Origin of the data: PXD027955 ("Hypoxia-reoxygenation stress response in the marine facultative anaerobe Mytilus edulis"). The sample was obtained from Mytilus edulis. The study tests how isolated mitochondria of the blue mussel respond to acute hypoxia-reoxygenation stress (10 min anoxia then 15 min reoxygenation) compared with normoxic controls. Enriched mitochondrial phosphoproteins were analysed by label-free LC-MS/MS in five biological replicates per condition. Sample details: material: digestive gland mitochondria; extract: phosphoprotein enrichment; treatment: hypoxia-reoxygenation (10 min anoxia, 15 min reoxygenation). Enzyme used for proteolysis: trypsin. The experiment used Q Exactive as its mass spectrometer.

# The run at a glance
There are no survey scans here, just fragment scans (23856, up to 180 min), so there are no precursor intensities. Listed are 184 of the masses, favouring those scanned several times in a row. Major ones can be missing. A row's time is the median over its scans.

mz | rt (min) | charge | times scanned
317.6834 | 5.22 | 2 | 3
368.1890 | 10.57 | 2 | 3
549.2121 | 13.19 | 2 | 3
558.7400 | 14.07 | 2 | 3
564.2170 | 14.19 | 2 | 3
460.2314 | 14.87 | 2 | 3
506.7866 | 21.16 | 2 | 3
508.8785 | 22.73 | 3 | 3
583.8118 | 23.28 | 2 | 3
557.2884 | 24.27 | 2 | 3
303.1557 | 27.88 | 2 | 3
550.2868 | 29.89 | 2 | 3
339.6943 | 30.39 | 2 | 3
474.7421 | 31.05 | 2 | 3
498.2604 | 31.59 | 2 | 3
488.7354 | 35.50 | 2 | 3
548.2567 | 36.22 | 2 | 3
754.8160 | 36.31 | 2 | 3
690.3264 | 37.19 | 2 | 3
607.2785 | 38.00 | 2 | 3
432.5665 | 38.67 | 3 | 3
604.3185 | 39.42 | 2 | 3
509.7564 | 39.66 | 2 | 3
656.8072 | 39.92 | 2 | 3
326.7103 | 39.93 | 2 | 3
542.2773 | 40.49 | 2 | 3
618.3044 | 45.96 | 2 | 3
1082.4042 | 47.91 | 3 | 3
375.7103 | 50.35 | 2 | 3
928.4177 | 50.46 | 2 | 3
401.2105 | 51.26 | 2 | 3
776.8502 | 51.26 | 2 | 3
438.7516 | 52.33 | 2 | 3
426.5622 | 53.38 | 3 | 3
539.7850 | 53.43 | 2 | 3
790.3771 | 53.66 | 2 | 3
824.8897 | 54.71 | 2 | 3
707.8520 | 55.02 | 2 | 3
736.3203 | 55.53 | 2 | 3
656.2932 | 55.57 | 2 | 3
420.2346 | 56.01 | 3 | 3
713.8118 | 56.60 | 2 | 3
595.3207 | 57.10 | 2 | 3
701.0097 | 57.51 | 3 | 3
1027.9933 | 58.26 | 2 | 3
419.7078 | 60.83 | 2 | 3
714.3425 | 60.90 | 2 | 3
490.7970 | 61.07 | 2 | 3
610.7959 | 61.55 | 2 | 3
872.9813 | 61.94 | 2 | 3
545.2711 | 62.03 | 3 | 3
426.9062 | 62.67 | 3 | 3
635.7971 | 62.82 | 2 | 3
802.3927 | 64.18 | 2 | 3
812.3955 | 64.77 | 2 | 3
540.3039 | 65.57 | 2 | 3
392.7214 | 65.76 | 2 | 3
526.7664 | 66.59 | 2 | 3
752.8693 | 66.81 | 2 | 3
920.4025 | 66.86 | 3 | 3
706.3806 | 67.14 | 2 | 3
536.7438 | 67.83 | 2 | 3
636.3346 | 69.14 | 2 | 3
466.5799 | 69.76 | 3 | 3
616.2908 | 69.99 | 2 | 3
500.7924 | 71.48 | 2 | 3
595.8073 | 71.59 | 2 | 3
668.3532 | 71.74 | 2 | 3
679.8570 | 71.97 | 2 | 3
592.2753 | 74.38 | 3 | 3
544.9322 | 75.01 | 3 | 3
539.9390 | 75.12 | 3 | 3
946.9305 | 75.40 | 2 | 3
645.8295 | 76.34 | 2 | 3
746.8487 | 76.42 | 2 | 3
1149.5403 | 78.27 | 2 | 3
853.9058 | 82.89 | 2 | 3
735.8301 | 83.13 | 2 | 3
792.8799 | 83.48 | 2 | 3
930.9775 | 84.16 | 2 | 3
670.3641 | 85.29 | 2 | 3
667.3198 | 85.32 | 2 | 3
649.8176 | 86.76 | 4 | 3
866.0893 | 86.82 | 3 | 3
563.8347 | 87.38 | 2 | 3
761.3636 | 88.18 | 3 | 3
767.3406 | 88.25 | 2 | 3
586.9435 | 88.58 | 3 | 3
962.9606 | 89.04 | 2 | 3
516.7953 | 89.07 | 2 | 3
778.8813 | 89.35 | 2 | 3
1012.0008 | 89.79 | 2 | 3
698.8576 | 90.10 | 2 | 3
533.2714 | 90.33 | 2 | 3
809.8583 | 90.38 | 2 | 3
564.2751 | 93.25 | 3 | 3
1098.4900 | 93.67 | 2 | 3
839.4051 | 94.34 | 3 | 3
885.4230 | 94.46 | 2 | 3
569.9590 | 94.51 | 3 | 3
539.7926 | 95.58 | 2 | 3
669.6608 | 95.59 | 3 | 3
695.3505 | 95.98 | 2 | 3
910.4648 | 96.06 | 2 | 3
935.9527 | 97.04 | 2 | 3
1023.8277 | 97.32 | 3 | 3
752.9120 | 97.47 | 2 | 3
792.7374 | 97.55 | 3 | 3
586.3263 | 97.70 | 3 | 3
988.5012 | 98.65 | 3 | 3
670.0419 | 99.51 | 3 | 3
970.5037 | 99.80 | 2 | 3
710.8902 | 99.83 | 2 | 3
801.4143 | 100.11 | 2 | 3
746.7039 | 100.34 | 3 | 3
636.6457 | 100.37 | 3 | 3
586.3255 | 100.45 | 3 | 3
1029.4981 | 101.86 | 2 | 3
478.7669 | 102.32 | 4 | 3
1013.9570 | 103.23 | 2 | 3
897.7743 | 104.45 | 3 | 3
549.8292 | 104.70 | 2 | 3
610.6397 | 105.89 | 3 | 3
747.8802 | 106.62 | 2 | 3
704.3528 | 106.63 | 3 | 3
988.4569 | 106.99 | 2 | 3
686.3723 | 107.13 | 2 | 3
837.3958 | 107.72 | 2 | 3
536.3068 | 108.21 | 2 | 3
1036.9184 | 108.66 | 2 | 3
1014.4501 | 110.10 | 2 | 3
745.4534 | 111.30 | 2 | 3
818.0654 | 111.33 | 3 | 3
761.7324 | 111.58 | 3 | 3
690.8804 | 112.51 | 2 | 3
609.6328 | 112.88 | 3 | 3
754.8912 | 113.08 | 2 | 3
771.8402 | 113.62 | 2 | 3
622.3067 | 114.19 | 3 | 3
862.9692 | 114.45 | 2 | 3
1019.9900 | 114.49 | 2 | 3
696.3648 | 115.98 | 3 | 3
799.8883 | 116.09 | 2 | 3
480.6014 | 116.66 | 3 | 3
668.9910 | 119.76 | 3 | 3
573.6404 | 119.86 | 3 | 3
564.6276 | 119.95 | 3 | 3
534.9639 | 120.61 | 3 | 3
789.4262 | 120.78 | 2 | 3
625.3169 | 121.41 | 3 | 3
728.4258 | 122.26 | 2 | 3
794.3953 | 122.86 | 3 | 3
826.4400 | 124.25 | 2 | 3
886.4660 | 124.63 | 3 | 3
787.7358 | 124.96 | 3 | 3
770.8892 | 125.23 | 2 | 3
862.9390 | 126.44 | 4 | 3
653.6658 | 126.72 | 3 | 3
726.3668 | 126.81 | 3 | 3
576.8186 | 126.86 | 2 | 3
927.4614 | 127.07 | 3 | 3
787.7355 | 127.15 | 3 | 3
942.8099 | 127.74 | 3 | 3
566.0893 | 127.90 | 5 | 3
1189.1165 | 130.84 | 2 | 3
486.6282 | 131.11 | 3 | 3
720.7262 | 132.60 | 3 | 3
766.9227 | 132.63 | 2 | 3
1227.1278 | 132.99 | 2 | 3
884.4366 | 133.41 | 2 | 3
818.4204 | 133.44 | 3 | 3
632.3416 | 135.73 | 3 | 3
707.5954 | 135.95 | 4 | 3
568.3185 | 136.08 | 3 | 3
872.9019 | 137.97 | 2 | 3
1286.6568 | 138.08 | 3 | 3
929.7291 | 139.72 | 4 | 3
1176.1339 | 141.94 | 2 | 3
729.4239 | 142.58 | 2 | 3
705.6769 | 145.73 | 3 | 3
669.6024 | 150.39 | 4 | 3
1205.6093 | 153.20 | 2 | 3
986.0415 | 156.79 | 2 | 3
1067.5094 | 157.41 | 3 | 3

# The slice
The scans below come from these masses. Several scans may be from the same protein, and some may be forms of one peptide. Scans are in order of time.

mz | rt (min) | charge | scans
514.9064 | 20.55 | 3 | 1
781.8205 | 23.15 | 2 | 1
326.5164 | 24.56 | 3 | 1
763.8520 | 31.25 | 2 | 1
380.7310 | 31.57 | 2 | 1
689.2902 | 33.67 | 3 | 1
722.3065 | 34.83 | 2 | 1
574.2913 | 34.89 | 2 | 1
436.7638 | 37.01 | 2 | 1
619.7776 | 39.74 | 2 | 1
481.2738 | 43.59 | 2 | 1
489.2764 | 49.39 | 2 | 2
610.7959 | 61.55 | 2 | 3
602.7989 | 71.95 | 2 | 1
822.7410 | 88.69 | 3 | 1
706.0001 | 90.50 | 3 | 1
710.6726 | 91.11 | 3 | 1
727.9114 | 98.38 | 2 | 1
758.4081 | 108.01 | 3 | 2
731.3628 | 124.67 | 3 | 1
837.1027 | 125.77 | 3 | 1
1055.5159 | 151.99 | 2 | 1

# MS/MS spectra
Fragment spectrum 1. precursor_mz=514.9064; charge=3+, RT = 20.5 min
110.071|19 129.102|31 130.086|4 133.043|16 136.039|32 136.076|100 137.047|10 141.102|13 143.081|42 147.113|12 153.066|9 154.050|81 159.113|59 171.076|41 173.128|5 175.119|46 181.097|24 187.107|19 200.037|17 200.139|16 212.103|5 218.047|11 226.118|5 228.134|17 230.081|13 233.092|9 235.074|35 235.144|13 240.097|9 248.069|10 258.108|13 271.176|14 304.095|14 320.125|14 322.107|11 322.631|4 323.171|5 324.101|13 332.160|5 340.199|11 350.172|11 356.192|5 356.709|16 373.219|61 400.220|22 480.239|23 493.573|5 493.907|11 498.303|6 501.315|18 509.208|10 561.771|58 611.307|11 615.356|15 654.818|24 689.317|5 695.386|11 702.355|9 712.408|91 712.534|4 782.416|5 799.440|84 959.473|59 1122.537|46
Putative peptide: SM[+15.9949]SVYC[+57.0215]SPNKPTR
P(correct): 99%
Interpreted peaks: imm. C(cam) (133.043); imm. Y (136.076); internal SV-CO (159.113); b2-CH4SO+ (171.076); y1+ (175.119); internal SV (187.107); internal PN (212.103); b2+ (235.074); internal C[+57.0215]S (248.069); b3-CH4SO+ (258.108); b3-H2O+ (304.095); b3+ (322.107); internal YC[+57.0215] (324.101); internal SVY-H2O (332.160); internal PNK (340.199); internal SVY (350.172); y3-NH3+ (356.192); y6++ (356.709); y3+ (373.219); y7++ (400.220); y8++ (480.239); precursor-CH4SO+++ (493.573); y4+ (501.315); y9++ (561.771); y10++ (611.307); y5+ (615.356); y11++ (654.818); y6-NH3+ (695.386); y6+ (712.408); y7-NH3+ (782.416); y7+ (799.440); y8+ (959.473); y9+ (1122.537)

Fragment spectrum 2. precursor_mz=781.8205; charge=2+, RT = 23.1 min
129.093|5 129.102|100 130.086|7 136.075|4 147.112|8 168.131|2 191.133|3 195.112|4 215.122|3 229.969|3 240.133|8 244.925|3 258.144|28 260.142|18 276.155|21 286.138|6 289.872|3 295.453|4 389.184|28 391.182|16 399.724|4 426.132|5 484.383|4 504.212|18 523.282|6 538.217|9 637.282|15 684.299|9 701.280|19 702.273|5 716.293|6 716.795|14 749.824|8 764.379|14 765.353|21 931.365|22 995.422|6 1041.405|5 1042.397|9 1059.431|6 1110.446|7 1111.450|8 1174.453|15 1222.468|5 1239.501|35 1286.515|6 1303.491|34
Putative peptide: MKEDQTEYM[+15.9949]DEK
P(correct): 99%
Interpreted peaks: y1-H2O+ (129.102); y1-NH3+ (130.086); imm. Y (136.075); y1+ (147.112); y2-H2O+ (258.144); b2+ (260.142); y2+ (276.155); b3+ (389.184); y3+ (391.182); internal YM[+15.9949]D (426.132); b4+ (504.212); y4+ (538.217); y5-CH4SO+ (637.282); y11-CH4SO++ (684.299); y5+ (701.280); y11++ (716.293); precursor-CH4SO++ (749.824); y7+ (931.365); y8-CH4SO+ (995.422); y8-H2O+ (1041.405); y8-NH3+ (1042.397); y8+ (1059.431); y9+ (1174.453); y10-CH4SO+ (1239.501); y10+ (1303.491)

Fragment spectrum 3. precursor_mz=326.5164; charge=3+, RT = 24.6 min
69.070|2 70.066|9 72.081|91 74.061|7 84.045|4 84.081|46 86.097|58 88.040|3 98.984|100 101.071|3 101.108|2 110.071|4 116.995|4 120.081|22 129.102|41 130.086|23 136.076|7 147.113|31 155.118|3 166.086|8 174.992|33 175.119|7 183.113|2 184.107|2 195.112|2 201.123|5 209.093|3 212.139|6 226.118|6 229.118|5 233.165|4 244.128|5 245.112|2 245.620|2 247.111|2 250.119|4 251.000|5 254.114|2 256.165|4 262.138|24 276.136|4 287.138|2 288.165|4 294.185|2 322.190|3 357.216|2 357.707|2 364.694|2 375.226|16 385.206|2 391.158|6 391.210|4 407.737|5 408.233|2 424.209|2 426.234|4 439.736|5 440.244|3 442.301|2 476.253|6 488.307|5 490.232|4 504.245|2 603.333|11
Putative peptide: VM[+15.9949]KDILDK
P(correct): 99%
Interpreted peaks: imm. V (72.081); y1++ (74.061); imm. K-NH3 (84.081); imm. L/I (86.097); imm. D (88.040); imm. K (101.108); y1-H2O+ (129.102); y1-NH3+ (130.086); y1+ (147.113); b2-CH4SO+ (183.113); internal DI-CO (201.123); internal DI (229.118); y2-H2O+ (244.128); y2-NH3+ (245.112); b4++ (245.620); b2+ (247.111); y2+ (262.138); internal M[+15.9949]K (276.136); y3-H2O+ (357.216); y6-NH3++ (357.707); y3+ (375.226); y7-CH4SO++ (407.737); b4-CH4SO+ (426.234); y7++ (439.736); y4+ (488.307); b4+ (490.232); internal M[+15.9949]KDI (504.245); y5+ (603.333)

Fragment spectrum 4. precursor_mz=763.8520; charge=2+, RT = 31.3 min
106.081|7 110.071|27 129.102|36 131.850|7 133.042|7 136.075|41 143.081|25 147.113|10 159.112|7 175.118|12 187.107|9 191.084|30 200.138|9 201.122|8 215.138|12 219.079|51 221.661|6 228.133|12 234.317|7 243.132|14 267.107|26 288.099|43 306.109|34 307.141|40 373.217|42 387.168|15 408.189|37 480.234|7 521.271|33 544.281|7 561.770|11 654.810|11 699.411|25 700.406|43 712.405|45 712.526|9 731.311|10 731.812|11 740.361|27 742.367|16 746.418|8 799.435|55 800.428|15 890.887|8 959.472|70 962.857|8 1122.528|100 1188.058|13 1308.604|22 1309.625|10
Compared with scan 1, the neutral mass is about 16.01 Da lighter. Recurring here: that scan's y3+, y6+, y7+, y8+, y8++, y9+, y9++ and y11++.
Putative peptide: SMSVYC[+57.0215]SPNKPTR
P(correct): 90%
Interpreted peaks: imm. C(cam) (133.042); imm. Y (136.075); internal SV-CO (159.112); y1+ (175.118); internal SV (187.107); a2+ (191.084); b2+ (219.079); b3-H2O+ (288.099); b3+ (306.109); y3+ (373.217); b4-H2O+ (387.168); y8++ (480.234); y9++ (561.770); y11++ (654.810); y6+ (712.405); y7+ (799.435); y8+ (959.472); y9+ (1122.528)

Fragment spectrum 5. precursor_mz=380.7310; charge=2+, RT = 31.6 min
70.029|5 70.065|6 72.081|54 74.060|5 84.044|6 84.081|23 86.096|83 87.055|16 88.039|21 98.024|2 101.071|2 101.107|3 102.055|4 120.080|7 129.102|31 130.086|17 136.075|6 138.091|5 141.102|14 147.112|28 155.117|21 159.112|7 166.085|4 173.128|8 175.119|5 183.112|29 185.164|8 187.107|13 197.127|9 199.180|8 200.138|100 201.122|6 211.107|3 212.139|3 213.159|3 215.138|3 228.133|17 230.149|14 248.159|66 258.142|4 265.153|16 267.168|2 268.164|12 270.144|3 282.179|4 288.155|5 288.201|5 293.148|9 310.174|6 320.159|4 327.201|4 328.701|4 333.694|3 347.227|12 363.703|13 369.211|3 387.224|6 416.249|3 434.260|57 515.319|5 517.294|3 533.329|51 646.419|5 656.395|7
Putative peptide: NLVSVTK
P(correct): 99%
Interpreted peaks: imm. V (72.081); imm. T (74.060); imm. K-NH3 (84.081); imm. L/I (86.096); a1+ (87.055); imm. K (101.107); y1-H2O+ (129.102); y1-NH3+ (130.086); y1+ (147.112); internal VS-CO (159.112); internal VT-CO (173.128); internal VT-H2O (183.112); internal LV-CO (185.164); internal VS (187.107); a2+ (200.138); internal VT (201.122); b2-NH3+ (211.107); internal LV (213.159); b2+ (228.133); y2-H2O+ (230.149); y2+ (248.159); y5++ (267.168); internal SVT-H2O (270.144); internal SVT (288.155); b3-NH3+ (310.174); b3+ (327.201); y3+ (347.227); internal VSVT (387.224); y4-H2O+ (416.249); y4+ (434.260); y5-H2O+ (515.319); y5+ (533.329)

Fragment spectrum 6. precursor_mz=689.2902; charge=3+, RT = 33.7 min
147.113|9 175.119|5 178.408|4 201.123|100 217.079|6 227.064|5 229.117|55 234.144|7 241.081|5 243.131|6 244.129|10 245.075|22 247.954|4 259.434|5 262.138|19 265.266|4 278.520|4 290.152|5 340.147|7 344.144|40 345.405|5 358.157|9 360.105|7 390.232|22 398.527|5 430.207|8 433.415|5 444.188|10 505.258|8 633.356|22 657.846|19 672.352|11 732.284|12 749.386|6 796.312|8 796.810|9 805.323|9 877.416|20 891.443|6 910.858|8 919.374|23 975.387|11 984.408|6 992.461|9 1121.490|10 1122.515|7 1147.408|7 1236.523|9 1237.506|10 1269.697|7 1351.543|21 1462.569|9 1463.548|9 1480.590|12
Putative peptide: VEDLEEDDEDEDKDKDK
P(correct): 99%
Interpreted peaks: y1+ (147.113); a2+ (201.123); internal ED-CO (217.079); internal ED-H2O (227.064); b2+ (229.117); internal LE (243.131); y2-H2O+ (244.129); internal ED (245.075); y2+ (262.138); internal EDL-H2O (340.147); b3+ (344.144); internal EDL (358.157); internal EDD (360.105); y3+ (390.232); y7-H2O++ (430.207); y4+ (505.258); y5+ (633.356); y12-NH3++ (732.284); y13-H2O++ (796.312); y13-NH3++ (796.810); y13++ (805.323); y7+ (877.416); y15-NH3++ (910.858); y15++ (919.374); y16-NH3++ (975.387); y8+ (992.461); y9+ (1121.490); y10+ (1236.523); y11+ (1351.543); y12-H2O+ (1462.569); y12-NH3+ (1463.548); y12+ (1480.590)

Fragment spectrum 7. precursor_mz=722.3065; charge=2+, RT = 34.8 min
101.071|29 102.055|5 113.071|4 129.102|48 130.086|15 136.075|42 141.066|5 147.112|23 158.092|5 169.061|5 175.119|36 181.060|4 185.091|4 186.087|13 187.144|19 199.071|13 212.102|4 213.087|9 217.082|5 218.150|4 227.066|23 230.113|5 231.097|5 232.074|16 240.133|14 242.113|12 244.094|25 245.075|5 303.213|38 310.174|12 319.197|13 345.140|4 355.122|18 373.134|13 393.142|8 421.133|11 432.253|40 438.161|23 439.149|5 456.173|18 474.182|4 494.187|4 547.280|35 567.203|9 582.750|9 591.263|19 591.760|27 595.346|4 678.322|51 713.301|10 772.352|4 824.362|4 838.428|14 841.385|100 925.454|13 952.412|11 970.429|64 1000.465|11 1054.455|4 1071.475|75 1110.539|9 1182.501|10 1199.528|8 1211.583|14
Putative peptide: EDQTEYMDEKR
P(correct): 99%
Interpreted peaks: imm. Q (101.071); a1+ (102.055); imm. Y (136.075); y1-NH3+ (158.092); y1+ (175.119); internal QT-H2O (212.102); internal TE-H2O (213.087); a2+ (217.082); b2-H2O+ (227.066); internal QT (230.113); internal TE (231.097); internal DQ (244.094); b2+ (245.075); y2+ (303.213); a3+ (345.140); b3-H2O+ (355.122); b3+ (373.134); y3+ (432.253); b4-H2O+ (456.173); b4+ (474.182); y4+ (547.280); y9-H2O++ (591.263); y9-NH3++ (591.760); y5+ (678.322); precursor-H2O++ (713.301); y6-NH3+ (824.362); y6+ (841.385); y7-H2O+ (952.412); y7+ (970.429); y8-NH3+ (1054.455); y8+ (1071.475); y9-NH3+ (1182.501); y9+ (1199.528)

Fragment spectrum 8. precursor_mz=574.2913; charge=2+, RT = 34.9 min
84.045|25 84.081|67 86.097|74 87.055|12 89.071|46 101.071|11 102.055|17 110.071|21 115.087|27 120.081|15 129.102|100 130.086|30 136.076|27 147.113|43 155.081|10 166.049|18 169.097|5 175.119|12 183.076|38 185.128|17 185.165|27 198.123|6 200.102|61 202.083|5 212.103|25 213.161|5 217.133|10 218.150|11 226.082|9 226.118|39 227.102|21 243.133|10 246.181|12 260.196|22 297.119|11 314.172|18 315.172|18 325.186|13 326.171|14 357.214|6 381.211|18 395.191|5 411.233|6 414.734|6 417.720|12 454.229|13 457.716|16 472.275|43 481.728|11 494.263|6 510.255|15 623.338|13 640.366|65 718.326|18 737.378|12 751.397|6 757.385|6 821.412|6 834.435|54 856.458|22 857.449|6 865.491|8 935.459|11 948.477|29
Putative peptide: AQNPNLEYAK
P(correct): 99%
Interpreted peaks: imm. E-H2O (84.045); imm. K-NH3 (84.081); imm. L/I (86.097); imm. N (87.055); imm. Q (101.071); imm. E (102.055); y1-H2O+ (129.102); y1-NH3+ (130.086); imm. Y (136.076); y1+ (147.113); b2-NH3+ (183.076); b2+ (200.102); y2+ (218.150); b3-NH3+ (297.119); internal PNL (325.186); y3+ (381.211); y7++ (417.720); internal PNLE (454.229); y4+ (510.255); y5+ (623.338); y6+ (737.378); y7+ (834.435); y8+ (948.477)

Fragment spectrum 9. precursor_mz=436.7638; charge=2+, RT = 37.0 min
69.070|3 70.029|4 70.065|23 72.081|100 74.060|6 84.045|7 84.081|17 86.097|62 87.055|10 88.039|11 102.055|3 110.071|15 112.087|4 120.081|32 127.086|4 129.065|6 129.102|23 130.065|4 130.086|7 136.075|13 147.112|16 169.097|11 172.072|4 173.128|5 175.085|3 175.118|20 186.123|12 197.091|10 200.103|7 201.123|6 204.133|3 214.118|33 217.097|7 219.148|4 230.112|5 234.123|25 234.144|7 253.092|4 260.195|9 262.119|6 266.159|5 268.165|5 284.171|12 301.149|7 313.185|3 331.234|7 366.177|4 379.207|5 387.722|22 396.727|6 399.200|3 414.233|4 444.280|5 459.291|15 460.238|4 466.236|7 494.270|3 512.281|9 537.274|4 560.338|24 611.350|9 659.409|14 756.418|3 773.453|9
Putative peptide: VNVTGAALK
P(correct): 99%
Interpreted peaks: imm. V (72.081); imm. T (74.060); imm. K-NH3 (84.081); imm. L/I (86.097); imm. N (87.055); internal GA (129.065); y1-H2O+ (129.102); y1-NH3+ (130.086); y1+ (147.112); internal VT-CO (173.128); a2+ (186.123); b2-NH3+ (197.091); internal GAA (200.103); internal VT (201.123); b2+ (214.118); internal TGA (230.112); y2+ (260.195); internal TGAA (301.149); b3+ (313.185); y3+ (331.234); b4+ (414.233); y5+ (459.291); y6+ (560.338); y7+ (659.409); y8-NH3+ (756.418); y8+ (773.453)

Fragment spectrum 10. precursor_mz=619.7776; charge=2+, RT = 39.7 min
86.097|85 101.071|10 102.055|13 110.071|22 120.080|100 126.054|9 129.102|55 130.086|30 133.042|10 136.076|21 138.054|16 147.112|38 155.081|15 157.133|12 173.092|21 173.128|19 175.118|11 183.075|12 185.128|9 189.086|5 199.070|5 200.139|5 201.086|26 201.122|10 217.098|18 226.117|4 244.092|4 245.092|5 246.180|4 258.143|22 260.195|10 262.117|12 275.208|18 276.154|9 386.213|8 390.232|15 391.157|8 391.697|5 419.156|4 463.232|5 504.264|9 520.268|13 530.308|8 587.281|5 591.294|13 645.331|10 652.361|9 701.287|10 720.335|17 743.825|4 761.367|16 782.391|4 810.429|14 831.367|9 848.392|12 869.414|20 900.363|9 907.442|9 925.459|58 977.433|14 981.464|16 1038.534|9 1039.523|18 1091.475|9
Putative peptide: FNEQESDIEK
P(correct): 99%
Interpreted peaks: imm. L/I (86.097); imm. Q (101.071); imm. E (102.055); imm. F (120.080); y1-H2O+ (129.102); y1-NH3+ (130.086); y1+ (147.112); b2-NH3+ (245.092); y2-H2O+ (258.143); b2+ (262.117); y2+ (276.154); b3+ (391.157); y4+ (504.264); y5+ (591.294); y6+ (720.335); y7-NH3+ (831.367); y7+ (848.392); y8+ (977.433); y9+ (1091.475)

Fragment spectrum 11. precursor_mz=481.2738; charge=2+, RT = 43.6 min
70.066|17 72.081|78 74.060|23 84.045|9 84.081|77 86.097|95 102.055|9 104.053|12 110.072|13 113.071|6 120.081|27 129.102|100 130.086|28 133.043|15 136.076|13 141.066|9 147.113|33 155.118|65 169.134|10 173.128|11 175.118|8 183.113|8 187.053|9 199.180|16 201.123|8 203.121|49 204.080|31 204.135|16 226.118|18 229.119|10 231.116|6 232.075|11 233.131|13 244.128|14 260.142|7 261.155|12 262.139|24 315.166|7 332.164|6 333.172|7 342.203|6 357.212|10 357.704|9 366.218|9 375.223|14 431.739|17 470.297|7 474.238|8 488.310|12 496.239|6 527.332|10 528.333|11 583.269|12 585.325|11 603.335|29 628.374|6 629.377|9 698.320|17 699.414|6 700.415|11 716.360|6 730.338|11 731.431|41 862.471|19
Compared with scan 3, this peptide measures about 15.99 Da lighter. Recurring here: scan 3's y1+, y2+, y3+, y4+ and y5+. Moved by the same mass, divided by the ion's charge: that scan's b2+ to 231.116, b4+ to 474.238, y7++ to 431.739.
Putative peptide: VMKDILDK
P(correct): 99%
Interpreted peaks: imm. V (72.081); imm. K-NH3 (84.081); imm. L/I (86.097); imm. M (104.053); y1-H2O+ (129.102); y1-NH3+ (130.086); y1+ (147.113); internal DI-CO (201.123); a2+ (203.121); internal DI (229.119); b2+ (231.116); y2-H2O+ (244.128); internal MK (260.142); y2+ (262.139); internal DIL (342.203); y3-H2O+ (357.212); y6-NH3++ (357.704); y6++ (366.218); y3+ (375.223); y7++ (431.739); y4-H2O+ (470.297); b4+ (474.238); y4+ (488.310); y5-H2O+ (585.325); y5+ (603.335); y6+ (731.431); y7+ (862.471)

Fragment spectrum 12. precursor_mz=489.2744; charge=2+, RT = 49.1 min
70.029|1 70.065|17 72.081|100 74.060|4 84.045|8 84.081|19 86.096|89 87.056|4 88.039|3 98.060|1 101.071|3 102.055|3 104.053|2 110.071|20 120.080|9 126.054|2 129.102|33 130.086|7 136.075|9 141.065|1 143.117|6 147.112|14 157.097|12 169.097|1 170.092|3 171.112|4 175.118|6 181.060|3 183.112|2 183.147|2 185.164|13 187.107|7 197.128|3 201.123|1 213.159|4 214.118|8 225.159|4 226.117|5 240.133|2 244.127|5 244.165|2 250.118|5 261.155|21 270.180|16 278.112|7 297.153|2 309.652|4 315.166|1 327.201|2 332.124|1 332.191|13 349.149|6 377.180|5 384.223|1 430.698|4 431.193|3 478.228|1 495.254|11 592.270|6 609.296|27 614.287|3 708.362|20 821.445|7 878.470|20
Putative peptide: VGLVNYANK
P(correct): 99%
Interpreted peaks: imm. V (72.081); imm. K-NH3 (84.081); imm. L/I (86.096); imm. N (87.056); a2+ (129.102); y1-NH3+ (130.086); imm. Y (136.075); internal GL-CO (143.117); y1+ (147.112); b2+ (157.097); internal GL (171.112); internal LV-CO (185.164); internal LV (213.159); internal VN (214.118); y2-NH3+ (244.127); internal NY-CO (250.118); y2+ (261.155); b3+ (270.180); internal NY (278.112); y3-NH3+ (315.166); internal LVN (327.201); y3+ (332.191); internal NYA (349.149); internal VNY (377.180); internal GLVN (384.223); y4-NH3+ (478.228); y4+ (495.254); y5-NH3+ (592.270); y5+ (609.296); y6+ (708.362); y7+ (821.445); y8+ (878.470)

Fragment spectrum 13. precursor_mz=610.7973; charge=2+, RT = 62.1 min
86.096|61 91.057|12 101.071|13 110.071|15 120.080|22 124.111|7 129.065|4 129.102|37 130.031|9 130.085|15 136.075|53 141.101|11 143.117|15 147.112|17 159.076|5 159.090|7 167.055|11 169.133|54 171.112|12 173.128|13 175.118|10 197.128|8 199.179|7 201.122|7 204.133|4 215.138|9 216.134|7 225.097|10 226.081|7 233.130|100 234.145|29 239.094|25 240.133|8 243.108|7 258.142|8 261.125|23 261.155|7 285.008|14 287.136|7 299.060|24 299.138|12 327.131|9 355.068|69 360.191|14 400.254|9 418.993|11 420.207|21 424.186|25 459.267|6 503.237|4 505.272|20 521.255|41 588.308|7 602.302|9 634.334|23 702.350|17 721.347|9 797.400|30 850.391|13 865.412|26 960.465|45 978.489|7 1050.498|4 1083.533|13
Putative peptide: M[+15.9949]IYYITGESK
P(correct): 99%
Interpreted peaks: imm. L/I (86.096); y1-H2O+ (129.102); y1-NH3+ (130.085); imm. Y (136.075); y1+ (147.112); internal TG (159.076); b2-CH4SO+ (197.128); internal IT (215.138); y2-H2O+ (216.134); a2+ (233.130); y2+ (234.145); b2+ (261.125); internal YY-CO (299.138); internal YY (327.131); b3-CH4SO+ (360.191); y4+ (420.207); b3+ (424.186); y5-H2O+ (503.237); y5+ (521.255); y6+ (634.334); y7+ (797.400); y8+ (960.465)

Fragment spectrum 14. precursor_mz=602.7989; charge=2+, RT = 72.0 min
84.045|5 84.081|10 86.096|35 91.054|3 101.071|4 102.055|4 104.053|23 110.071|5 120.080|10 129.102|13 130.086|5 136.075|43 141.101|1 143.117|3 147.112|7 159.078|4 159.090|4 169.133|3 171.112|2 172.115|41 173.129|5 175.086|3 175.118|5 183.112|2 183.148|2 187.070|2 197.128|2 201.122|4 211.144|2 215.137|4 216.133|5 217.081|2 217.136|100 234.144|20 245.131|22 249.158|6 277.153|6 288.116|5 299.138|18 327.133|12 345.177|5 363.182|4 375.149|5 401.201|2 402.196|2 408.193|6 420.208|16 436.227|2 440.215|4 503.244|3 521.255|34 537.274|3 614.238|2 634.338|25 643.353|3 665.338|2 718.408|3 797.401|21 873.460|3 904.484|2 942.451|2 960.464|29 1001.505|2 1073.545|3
Against scan 13, this peptide measures about 16.00 Da lighter. Shared peaks include that scan's y1+, y2+, y4+, y5+, y6+, y7+ and y8+. Moved by the same mass: that scan's b2+ to 245.131, b3+ to 408.193.
Putative peptide: MIYYITGESK
P(correct): 99%
Interpreted peaks: imm. E-H2O (84.045); imm. K-NH3 (84.081); imm. L/I (86.096); imm. E (102.055); imm. M (104.053); y1-H2O+ (129.102); y1-NH3+ (130.086); imm. Y (136.075); y1+ (147.112); internal GE (187.070); internal IT-H2O (197.128); internal IT (215.137); y2-H2O+ (216.133); internal ES (217.081); a2+ (217.136); y2+ (234.144); b2+ (245.131); internal IY-CO (249.158); internal IY (277.153); internal TGE (288.116); internal YY-CO (299.138); internal YY (327.133); y3-H2O+ (345.177); y3+ (363.182); internal TGES (375.149); internal ITGE (401.201); y4-H2O+ (402.196); b3+ (408.193); y4+ (420.208); internal IYY (440.215); y5-H2O+ (503.244); y5+ (521.255); y9++ (537.274); y6+ (634.338); y7+ (797.401); y8-H2O+ (942.451); y8+ (960.464); y9+ (1073.545)

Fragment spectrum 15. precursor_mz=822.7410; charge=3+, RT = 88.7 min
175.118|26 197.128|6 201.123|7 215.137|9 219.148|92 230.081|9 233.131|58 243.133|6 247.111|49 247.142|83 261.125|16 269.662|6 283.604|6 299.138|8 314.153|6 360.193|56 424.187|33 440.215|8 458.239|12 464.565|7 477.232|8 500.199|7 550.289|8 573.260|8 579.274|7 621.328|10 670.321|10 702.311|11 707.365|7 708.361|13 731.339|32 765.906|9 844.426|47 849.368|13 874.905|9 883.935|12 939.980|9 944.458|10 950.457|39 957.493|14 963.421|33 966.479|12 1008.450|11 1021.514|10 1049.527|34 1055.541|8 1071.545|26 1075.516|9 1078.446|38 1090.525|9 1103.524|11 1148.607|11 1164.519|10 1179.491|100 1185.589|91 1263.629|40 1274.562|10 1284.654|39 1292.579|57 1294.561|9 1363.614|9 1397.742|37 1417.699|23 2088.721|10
Putative peptide: M[+15.9949]IYYITGESKDVVQNSAFVER at M+1
P(correct): 99%
Interpreted peaks: y1+ (175.118); b2-CH4SO+ (197.128); a2+ (233.131); b2+ (261.125); b3+ (424.187); internal IYY (440.215); y4+ (550.289); y5+ (621.328); y6+ (708.361); y16-NH3++ (874.905); y17++ (939.980); y8+ (950.457); y18++ (1021.514); y9+ (1049.527); y10+ (1148.607); y11+ (1263.629)

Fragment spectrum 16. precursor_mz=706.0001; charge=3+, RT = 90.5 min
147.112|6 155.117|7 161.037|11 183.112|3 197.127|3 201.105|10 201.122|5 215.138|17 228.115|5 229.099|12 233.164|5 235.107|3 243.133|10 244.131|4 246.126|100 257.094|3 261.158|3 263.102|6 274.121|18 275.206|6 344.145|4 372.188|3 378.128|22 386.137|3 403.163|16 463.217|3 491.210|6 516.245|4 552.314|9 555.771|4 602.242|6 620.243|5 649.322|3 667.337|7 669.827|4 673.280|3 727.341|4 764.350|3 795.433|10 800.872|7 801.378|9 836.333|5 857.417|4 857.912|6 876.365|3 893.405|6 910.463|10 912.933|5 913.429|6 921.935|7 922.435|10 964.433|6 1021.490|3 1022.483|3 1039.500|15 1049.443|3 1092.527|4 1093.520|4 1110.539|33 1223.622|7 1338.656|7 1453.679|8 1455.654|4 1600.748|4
Putative peptide: C[+57.0215]IELFDDIAEDKDNYKK
P(correct): 99%
Interpreted peaks: y1+ (147.112); internal IE-CO (215.138); internal LF-CO (233.164); internal FD-CO (235.107); internal IE (243.133); a2+ (246.126); internal LF (261.158); internal FD (263.102); b2+ (274.121); y2+ (275.206); internal DDI (344.145); internal FDD (378.128); b3+ (403.163); internal LFDD (491.210); b4+ (516.245); y4+ (552.314); y9++ (555.771); y5-H2O+ (649.322); y5+ (667.337); y11++ (669.827); y12++ (727.341); y6+ (795.433); y13++ (800.872); y13++ M+1 (801.378); y14++ (857.417); y14++ M+1 (857.912); y7+ (910.463); y15-H2O++ (912.933); y15-NH3++ (913.429); y15++ (921.935); y15++ M+1 (922.435); y8-H2O+ (1021.490); y8-NH3+ (1022.483); y8+ (1039.500); y9-H2O+ (1092.527); y9-NH3+ (1093.520); y9+ (1110.539); y10+ (1223.622); y11+ (1338.656); y12+ (1453.679); y13+ (1600.748)

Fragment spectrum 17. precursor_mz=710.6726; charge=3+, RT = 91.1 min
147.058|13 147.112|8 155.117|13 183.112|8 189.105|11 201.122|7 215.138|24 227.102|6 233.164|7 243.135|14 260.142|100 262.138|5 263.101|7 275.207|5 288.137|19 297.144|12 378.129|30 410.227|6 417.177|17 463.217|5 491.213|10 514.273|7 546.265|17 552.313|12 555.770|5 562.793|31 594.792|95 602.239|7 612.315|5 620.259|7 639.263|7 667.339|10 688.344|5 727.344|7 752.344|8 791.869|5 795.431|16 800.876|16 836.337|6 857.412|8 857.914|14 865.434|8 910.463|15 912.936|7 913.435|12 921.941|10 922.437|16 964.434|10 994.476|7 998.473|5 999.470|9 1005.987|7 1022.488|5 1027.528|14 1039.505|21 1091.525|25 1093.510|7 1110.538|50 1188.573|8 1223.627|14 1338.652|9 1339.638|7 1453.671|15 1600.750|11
Relative to scan 16, the neutral mass is about 14.02 Da heavier. The peaks in common include scan 16's y10+, y11+, y12+, y12++, y13+, y13++, y14++ and y15++. Moved by the same mass: scan 16's b2+ to 288.137, b3+ to 417.177.
Putative peptide: C[+71.0371]IELFDDIAEDKDNYKK
P(correct): 75%
Alternative assignments: anything else (25%)
Interpreted peaks: a1+ (147.058); y1+ (147.112); internal IE-CO (215.138); internal IE (243.135); a2+ (260.142); internal FD (263.101); y2+ (275.207); b2+ (288.137); internal FDD (378.129); b3+ (417.177); internal LFDD (491.213); y4+ (552.313); y9++ (555.770); y10++ (612.315); y5+ (667.339); y12++ (727.344); y13-H2O++ (791.869); y6+ (795.431); y13++ (800.876); y14++ (857.412); y14++ M+1 (857.914); y7+ (910.463); y15-H2O++ (912.936); y15-NH3++ (913.435); y15++ (921.941); y15++ M+1 (922.437); y8-NH3+ (1022.488); y8+ (1039.505); y9-NH3+ (1093.510); y9+ (1110.538); y10+ (1223.627); y11+ (1338.652); y12+ (1453.671); y13+ (1600.750)

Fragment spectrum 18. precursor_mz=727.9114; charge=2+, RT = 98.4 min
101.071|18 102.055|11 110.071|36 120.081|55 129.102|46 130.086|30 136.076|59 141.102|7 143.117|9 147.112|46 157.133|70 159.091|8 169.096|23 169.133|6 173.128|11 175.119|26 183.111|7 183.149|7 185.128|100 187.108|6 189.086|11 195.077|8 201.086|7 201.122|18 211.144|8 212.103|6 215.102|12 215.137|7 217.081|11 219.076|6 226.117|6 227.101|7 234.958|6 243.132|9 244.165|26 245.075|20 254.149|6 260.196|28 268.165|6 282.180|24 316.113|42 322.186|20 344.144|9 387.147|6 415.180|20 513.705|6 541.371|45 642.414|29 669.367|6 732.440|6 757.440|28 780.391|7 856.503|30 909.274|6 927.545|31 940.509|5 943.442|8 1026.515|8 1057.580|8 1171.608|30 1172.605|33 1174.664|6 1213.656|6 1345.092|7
Putative peptide: ALVDEAVDTPALIK
P(correct): 99%
Interpreted peaks: imm. E (102.055); y1-H2O+ (129.102); y1-NH3+ (130.086); y1+ (147.112); a2+ (157.133); b2+ (185.128); y2+ (260.196); internal PAL (282.180); internal DEA (316.113); internal VDE (344.144); internal VDEA (415.180); y5+ (541.371); y6+ (642.414); y7+ (757.440); y8+ (856.503); y9+ (927.545); y11+ (1171.608); y11+ M+1 (1172.605)

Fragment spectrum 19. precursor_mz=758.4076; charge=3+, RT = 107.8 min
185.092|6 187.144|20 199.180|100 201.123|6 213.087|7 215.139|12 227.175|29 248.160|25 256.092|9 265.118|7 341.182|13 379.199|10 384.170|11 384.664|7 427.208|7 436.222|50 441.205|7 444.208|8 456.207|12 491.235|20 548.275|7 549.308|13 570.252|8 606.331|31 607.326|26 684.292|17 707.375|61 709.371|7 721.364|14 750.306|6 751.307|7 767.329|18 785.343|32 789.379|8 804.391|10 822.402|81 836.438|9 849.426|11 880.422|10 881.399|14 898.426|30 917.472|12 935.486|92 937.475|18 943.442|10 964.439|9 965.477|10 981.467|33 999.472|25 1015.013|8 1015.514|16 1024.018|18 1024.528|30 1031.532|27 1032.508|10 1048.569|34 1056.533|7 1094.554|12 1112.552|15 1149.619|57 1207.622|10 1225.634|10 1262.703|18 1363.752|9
Putative peptide: IIPDKDNNTLTIIDTGIGMTK
P(correct): 99%
Interpreted peaks: internal PD-CO (185.092); internal TL-CO (187.144); a2+ (199.180); internal PD (213.087); internal TL (215.139); b2+ (227.175); y2+ (248.160); internal PDK (341.182); y3+ (379.199); y4+ (436.222); internal PDKD (456.207); y5+ (549.308); internal PDKDN (570.252); y6+ (606.331); internal PDKDNN (684.292); y7+ (707.375); y8-H2O+ (804.391); y8+ (822.402); y9-H2O+ (917.472); y9+ (935.486); y19-H2O++ (1015.013); y19-NH3++ (1015.514); y19++ (1024.018); y19++ M+1 (1024.528); y10+ (1048.569); y11+ (1149.619); b11-H2O+ (1207.622); b11+ (1225.634); y12+ (1262.703); y13+ (1363.752)

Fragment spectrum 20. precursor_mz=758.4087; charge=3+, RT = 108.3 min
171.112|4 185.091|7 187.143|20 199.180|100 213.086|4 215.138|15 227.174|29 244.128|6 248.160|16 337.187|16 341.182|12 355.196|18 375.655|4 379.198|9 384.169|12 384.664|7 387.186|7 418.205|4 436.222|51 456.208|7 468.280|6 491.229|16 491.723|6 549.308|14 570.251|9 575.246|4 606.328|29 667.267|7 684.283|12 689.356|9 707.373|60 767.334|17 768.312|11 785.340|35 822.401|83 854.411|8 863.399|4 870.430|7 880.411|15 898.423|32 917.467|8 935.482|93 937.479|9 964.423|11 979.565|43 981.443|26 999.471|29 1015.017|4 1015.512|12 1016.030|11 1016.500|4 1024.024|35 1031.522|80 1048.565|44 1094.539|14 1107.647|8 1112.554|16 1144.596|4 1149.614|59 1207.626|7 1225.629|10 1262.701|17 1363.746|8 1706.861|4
Same precursor as scan 19. The peaks in common include scan 19's y7+, y8+, y9+, y10+, y11+, y12+, y13+ and y19++.
Putative peptide: IIPDKDNNTLTIIDTGIGMTK
P(correct): 99%
Interpreted peaks: internal GI (171.112); internal PD-CO (185.091); internal TL-CO (187.143); a2+ (199.180); internal PD (213.086); internal TL (215.138); b2+ (227.174); internal DK (244.128); y2+ (248.160); internal PDK (341.182); y3+ (379.198); internal IDTG (387.186); y4-H2O+ (418.205); y4+ (436.222); internal PDKD (456.208); y5+ (549.308); internal PDKDN (570.251); y6+ (606.328); y7-H2O+ (689.356); y7+ (707.373); y8+ (822.401); y9-H2O+ (917.467); y9+ (935.482); y19-H2O++ (1015.017); y19-NH3++ (1015.512); y19++ (1024.024); y10+ (1048.565); y11+ (1149.614); b11-H2O+ (1207.626); b11+ (1225.629); y12+ (1262.701); y13+ (1363.746); y16+ (1706.861)

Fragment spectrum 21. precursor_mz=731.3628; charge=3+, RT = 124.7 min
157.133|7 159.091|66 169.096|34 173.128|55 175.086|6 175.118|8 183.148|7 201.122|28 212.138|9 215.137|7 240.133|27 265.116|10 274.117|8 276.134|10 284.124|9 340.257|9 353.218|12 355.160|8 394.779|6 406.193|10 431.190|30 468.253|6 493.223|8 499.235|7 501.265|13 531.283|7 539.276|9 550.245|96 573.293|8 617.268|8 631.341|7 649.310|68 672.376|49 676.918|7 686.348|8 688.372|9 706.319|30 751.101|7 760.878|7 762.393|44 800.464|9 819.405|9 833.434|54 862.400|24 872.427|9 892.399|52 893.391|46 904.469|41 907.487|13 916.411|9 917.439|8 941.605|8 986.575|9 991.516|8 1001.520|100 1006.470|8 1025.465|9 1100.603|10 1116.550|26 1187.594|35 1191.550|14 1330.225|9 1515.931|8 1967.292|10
Putative peptide: M[+15.9949]KPAFDWLADPAALVGSSGDK
P(correct): 99%
Interpreted peaks: imm. W (159.091); internal PA (169.096); b2-CH4SO+ (212.138); internal PAA (240.133); b2+ (276.134); internal ADP (284.124); internal PAAL (353.218); internal ADPA (355.160); y4+ (406.193); internal PAFD (431.190); y5+ (493.223); y11++ (501.265); y6+ (550.245); internal PAFDW (617.268); y7+ (649.310); b6+ (706.319); y8+ (762.393); y9+ (833.434); b7+ (892.399); y10+ (904.469); y11+ (1001.520); y12+ (1116.550); y13+ (1187.594); b10+ (1191.550)

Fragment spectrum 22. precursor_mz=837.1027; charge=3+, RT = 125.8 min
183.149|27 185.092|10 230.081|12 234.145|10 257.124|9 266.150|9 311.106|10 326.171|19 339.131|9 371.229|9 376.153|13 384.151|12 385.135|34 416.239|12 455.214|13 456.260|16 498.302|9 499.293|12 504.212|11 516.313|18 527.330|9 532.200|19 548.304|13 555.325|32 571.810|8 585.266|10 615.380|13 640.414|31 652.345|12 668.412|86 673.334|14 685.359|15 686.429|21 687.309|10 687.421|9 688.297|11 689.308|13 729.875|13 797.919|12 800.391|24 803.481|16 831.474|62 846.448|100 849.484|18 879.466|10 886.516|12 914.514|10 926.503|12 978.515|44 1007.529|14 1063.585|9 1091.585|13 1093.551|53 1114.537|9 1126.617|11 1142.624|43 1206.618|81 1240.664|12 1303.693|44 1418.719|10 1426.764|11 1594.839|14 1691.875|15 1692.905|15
Putative peptide: RGLEVIYM[+15.9949]IDPIDEYAVQQLK
P(correct): 99%
Interpreted peaks: internal QQ (257.124); internal YM[+15.9949] (311.106); internal IDP (326.171); y3-NH3+ (371.229); internal M[+15.9949]ID (376.153); b7++ (416.239); internal PIDE (455.214); b4+ (456.260); y4-H2O+ (498.302); y4-NH3+ (499.293); y4+ (516.313); a5+ (527.330); b5+ (555.325); y5+ (615.380); a6+ (640.414); b11++ (652.345); b6+ (668.412); y6+ (686.429); a7+ (803.481); b7+ (831.474); y7+ (849.484); b8-CH4SO+ (914.514); b8+ (978.515); b9+ (1091.585); y9+ (1093.551); b10-CH4SO+ (1142.624); b10+ (1206.618); b11+ (1303.693); y12+ (1418.719)

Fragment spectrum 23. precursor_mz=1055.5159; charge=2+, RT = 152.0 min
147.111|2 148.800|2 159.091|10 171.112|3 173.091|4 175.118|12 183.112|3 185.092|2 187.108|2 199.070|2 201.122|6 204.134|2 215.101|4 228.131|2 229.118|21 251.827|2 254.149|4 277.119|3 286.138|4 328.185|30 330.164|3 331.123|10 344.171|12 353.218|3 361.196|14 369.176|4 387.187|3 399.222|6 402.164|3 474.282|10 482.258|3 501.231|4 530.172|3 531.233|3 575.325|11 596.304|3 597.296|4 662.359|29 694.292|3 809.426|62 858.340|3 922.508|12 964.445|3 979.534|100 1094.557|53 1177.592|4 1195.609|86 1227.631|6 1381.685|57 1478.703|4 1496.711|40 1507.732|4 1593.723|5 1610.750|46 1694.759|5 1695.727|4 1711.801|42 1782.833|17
Putative peptide: no reliable match

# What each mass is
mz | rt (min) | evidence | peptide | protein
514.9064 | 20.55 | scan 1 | SM[+15.9949]SVYC[+57.0215]SPNKPTR | Calcium-transporting ATPase (A0A8S3R0W7)
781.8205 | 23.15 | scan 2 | MKEDQTEYM[+15.9949]DEK | HSP90A (A0A8S3UNI6)
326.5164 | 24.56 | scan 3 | VM[+15.9949]KDILDK | HSP90A (A0A8S3UNI6)
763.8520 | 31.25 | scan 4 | SMSVYC[+57.0215]SPNKPTR | Calcium-transporting ATPase (A0A8S3R0W7)
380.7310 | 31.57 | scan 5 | NLVSVTK | HSP90A (A0A8S3UNI6)
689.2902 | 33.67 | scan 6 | VEDLEEDDEDEDKDKDK | HSP90A (A0A8S3UNI6)
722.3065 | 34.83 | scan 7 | EDQTEYMDEKR | HSP90A (A0A8S3UNI6)
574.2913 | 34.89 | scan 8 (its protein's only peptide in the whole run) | AQNPNLEYAK | Dipeptidase (A0A8S3Q5G6) (rests on one peptide)
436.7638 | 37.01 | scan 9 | VNVTGAALK | Fascin (A0A8S3TBM3)
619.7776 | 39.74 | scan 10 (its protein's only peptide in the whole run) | FNEQESDIEK | AIG1-type G domain-containing protein (A0A8S3TTQ7) (rests on one peptide)
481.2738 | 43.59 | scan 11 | VMKDILDK | HSP90A (A0A8S3UNI6)
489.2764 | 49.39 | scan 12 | VGLVNYANK | Fascin (A0A8S3TBM3)
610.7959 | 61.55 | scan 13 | M[+15.9949]IYYITGESK | HSP90A (A0A8S3UNI6)
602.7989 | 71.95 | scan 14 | MIYYITGESK | HSP90A (A0A8S3UNI6)
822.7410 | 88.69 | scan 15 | M[+15.9949]IYYITGESKDVVQNSAFVER at M+1 | HSP90A (A0A8S3UNI6)
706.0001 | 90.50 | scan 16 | C[+57.0215]IELFDDIAEDKDNYKK | HSP90A (A0A8S3UNI6)
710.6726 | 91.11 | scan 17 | C[+71.0371]IELFDDIAEDKDNYKK (uncertain) | HSP90A (A0A8S3UNI6), if the peptide is right
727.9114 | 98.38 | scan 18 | ALVDEAVDTPALIK | Vinculin (A0A8S3SQS6)
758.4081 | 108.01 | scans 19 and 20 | IIPDKDNNTLTIIDTGIGMTK | HSP90A (A0A8S3UNI6)
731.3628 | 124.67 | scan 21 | M[+15.9949]KPAFDWLADPAALVGSSGDK | Vinculin (A0A8S3SQS6)
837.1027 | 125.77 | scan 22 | RGLEVIYM[+15.9949]IDPIDEYAVQQLK | HSP90A (A0A8S3UNI6)
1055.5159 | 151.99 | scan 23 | not assigned | -

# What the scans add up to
- Scans 2, 3, 5, 6, 7, 11, 13, 14, 15, 16, 19, 20 and 22: 10 peptides of HSP90A (MEDL_57432, A0A8S3UNI6). These scans cover residues 333-353, 444-456, 507-523, 669-685, 739-759, 763-783, 789-795 and 823-830 of its 979 residues. Scan 17 may belong here too.
- Scans 9 and 12: 2 peptides of Fascin (MEDL_43946, A0A8S3TBM3). These scans cover residues 17-25 and 36-44 of its 502 residues.
- Scans 18 and 21: 2 peptides of Vinculin (MEDL_36897, A0A8S3SQS6). These scans cover residues 12-32 and 341-354 of its 709 residues.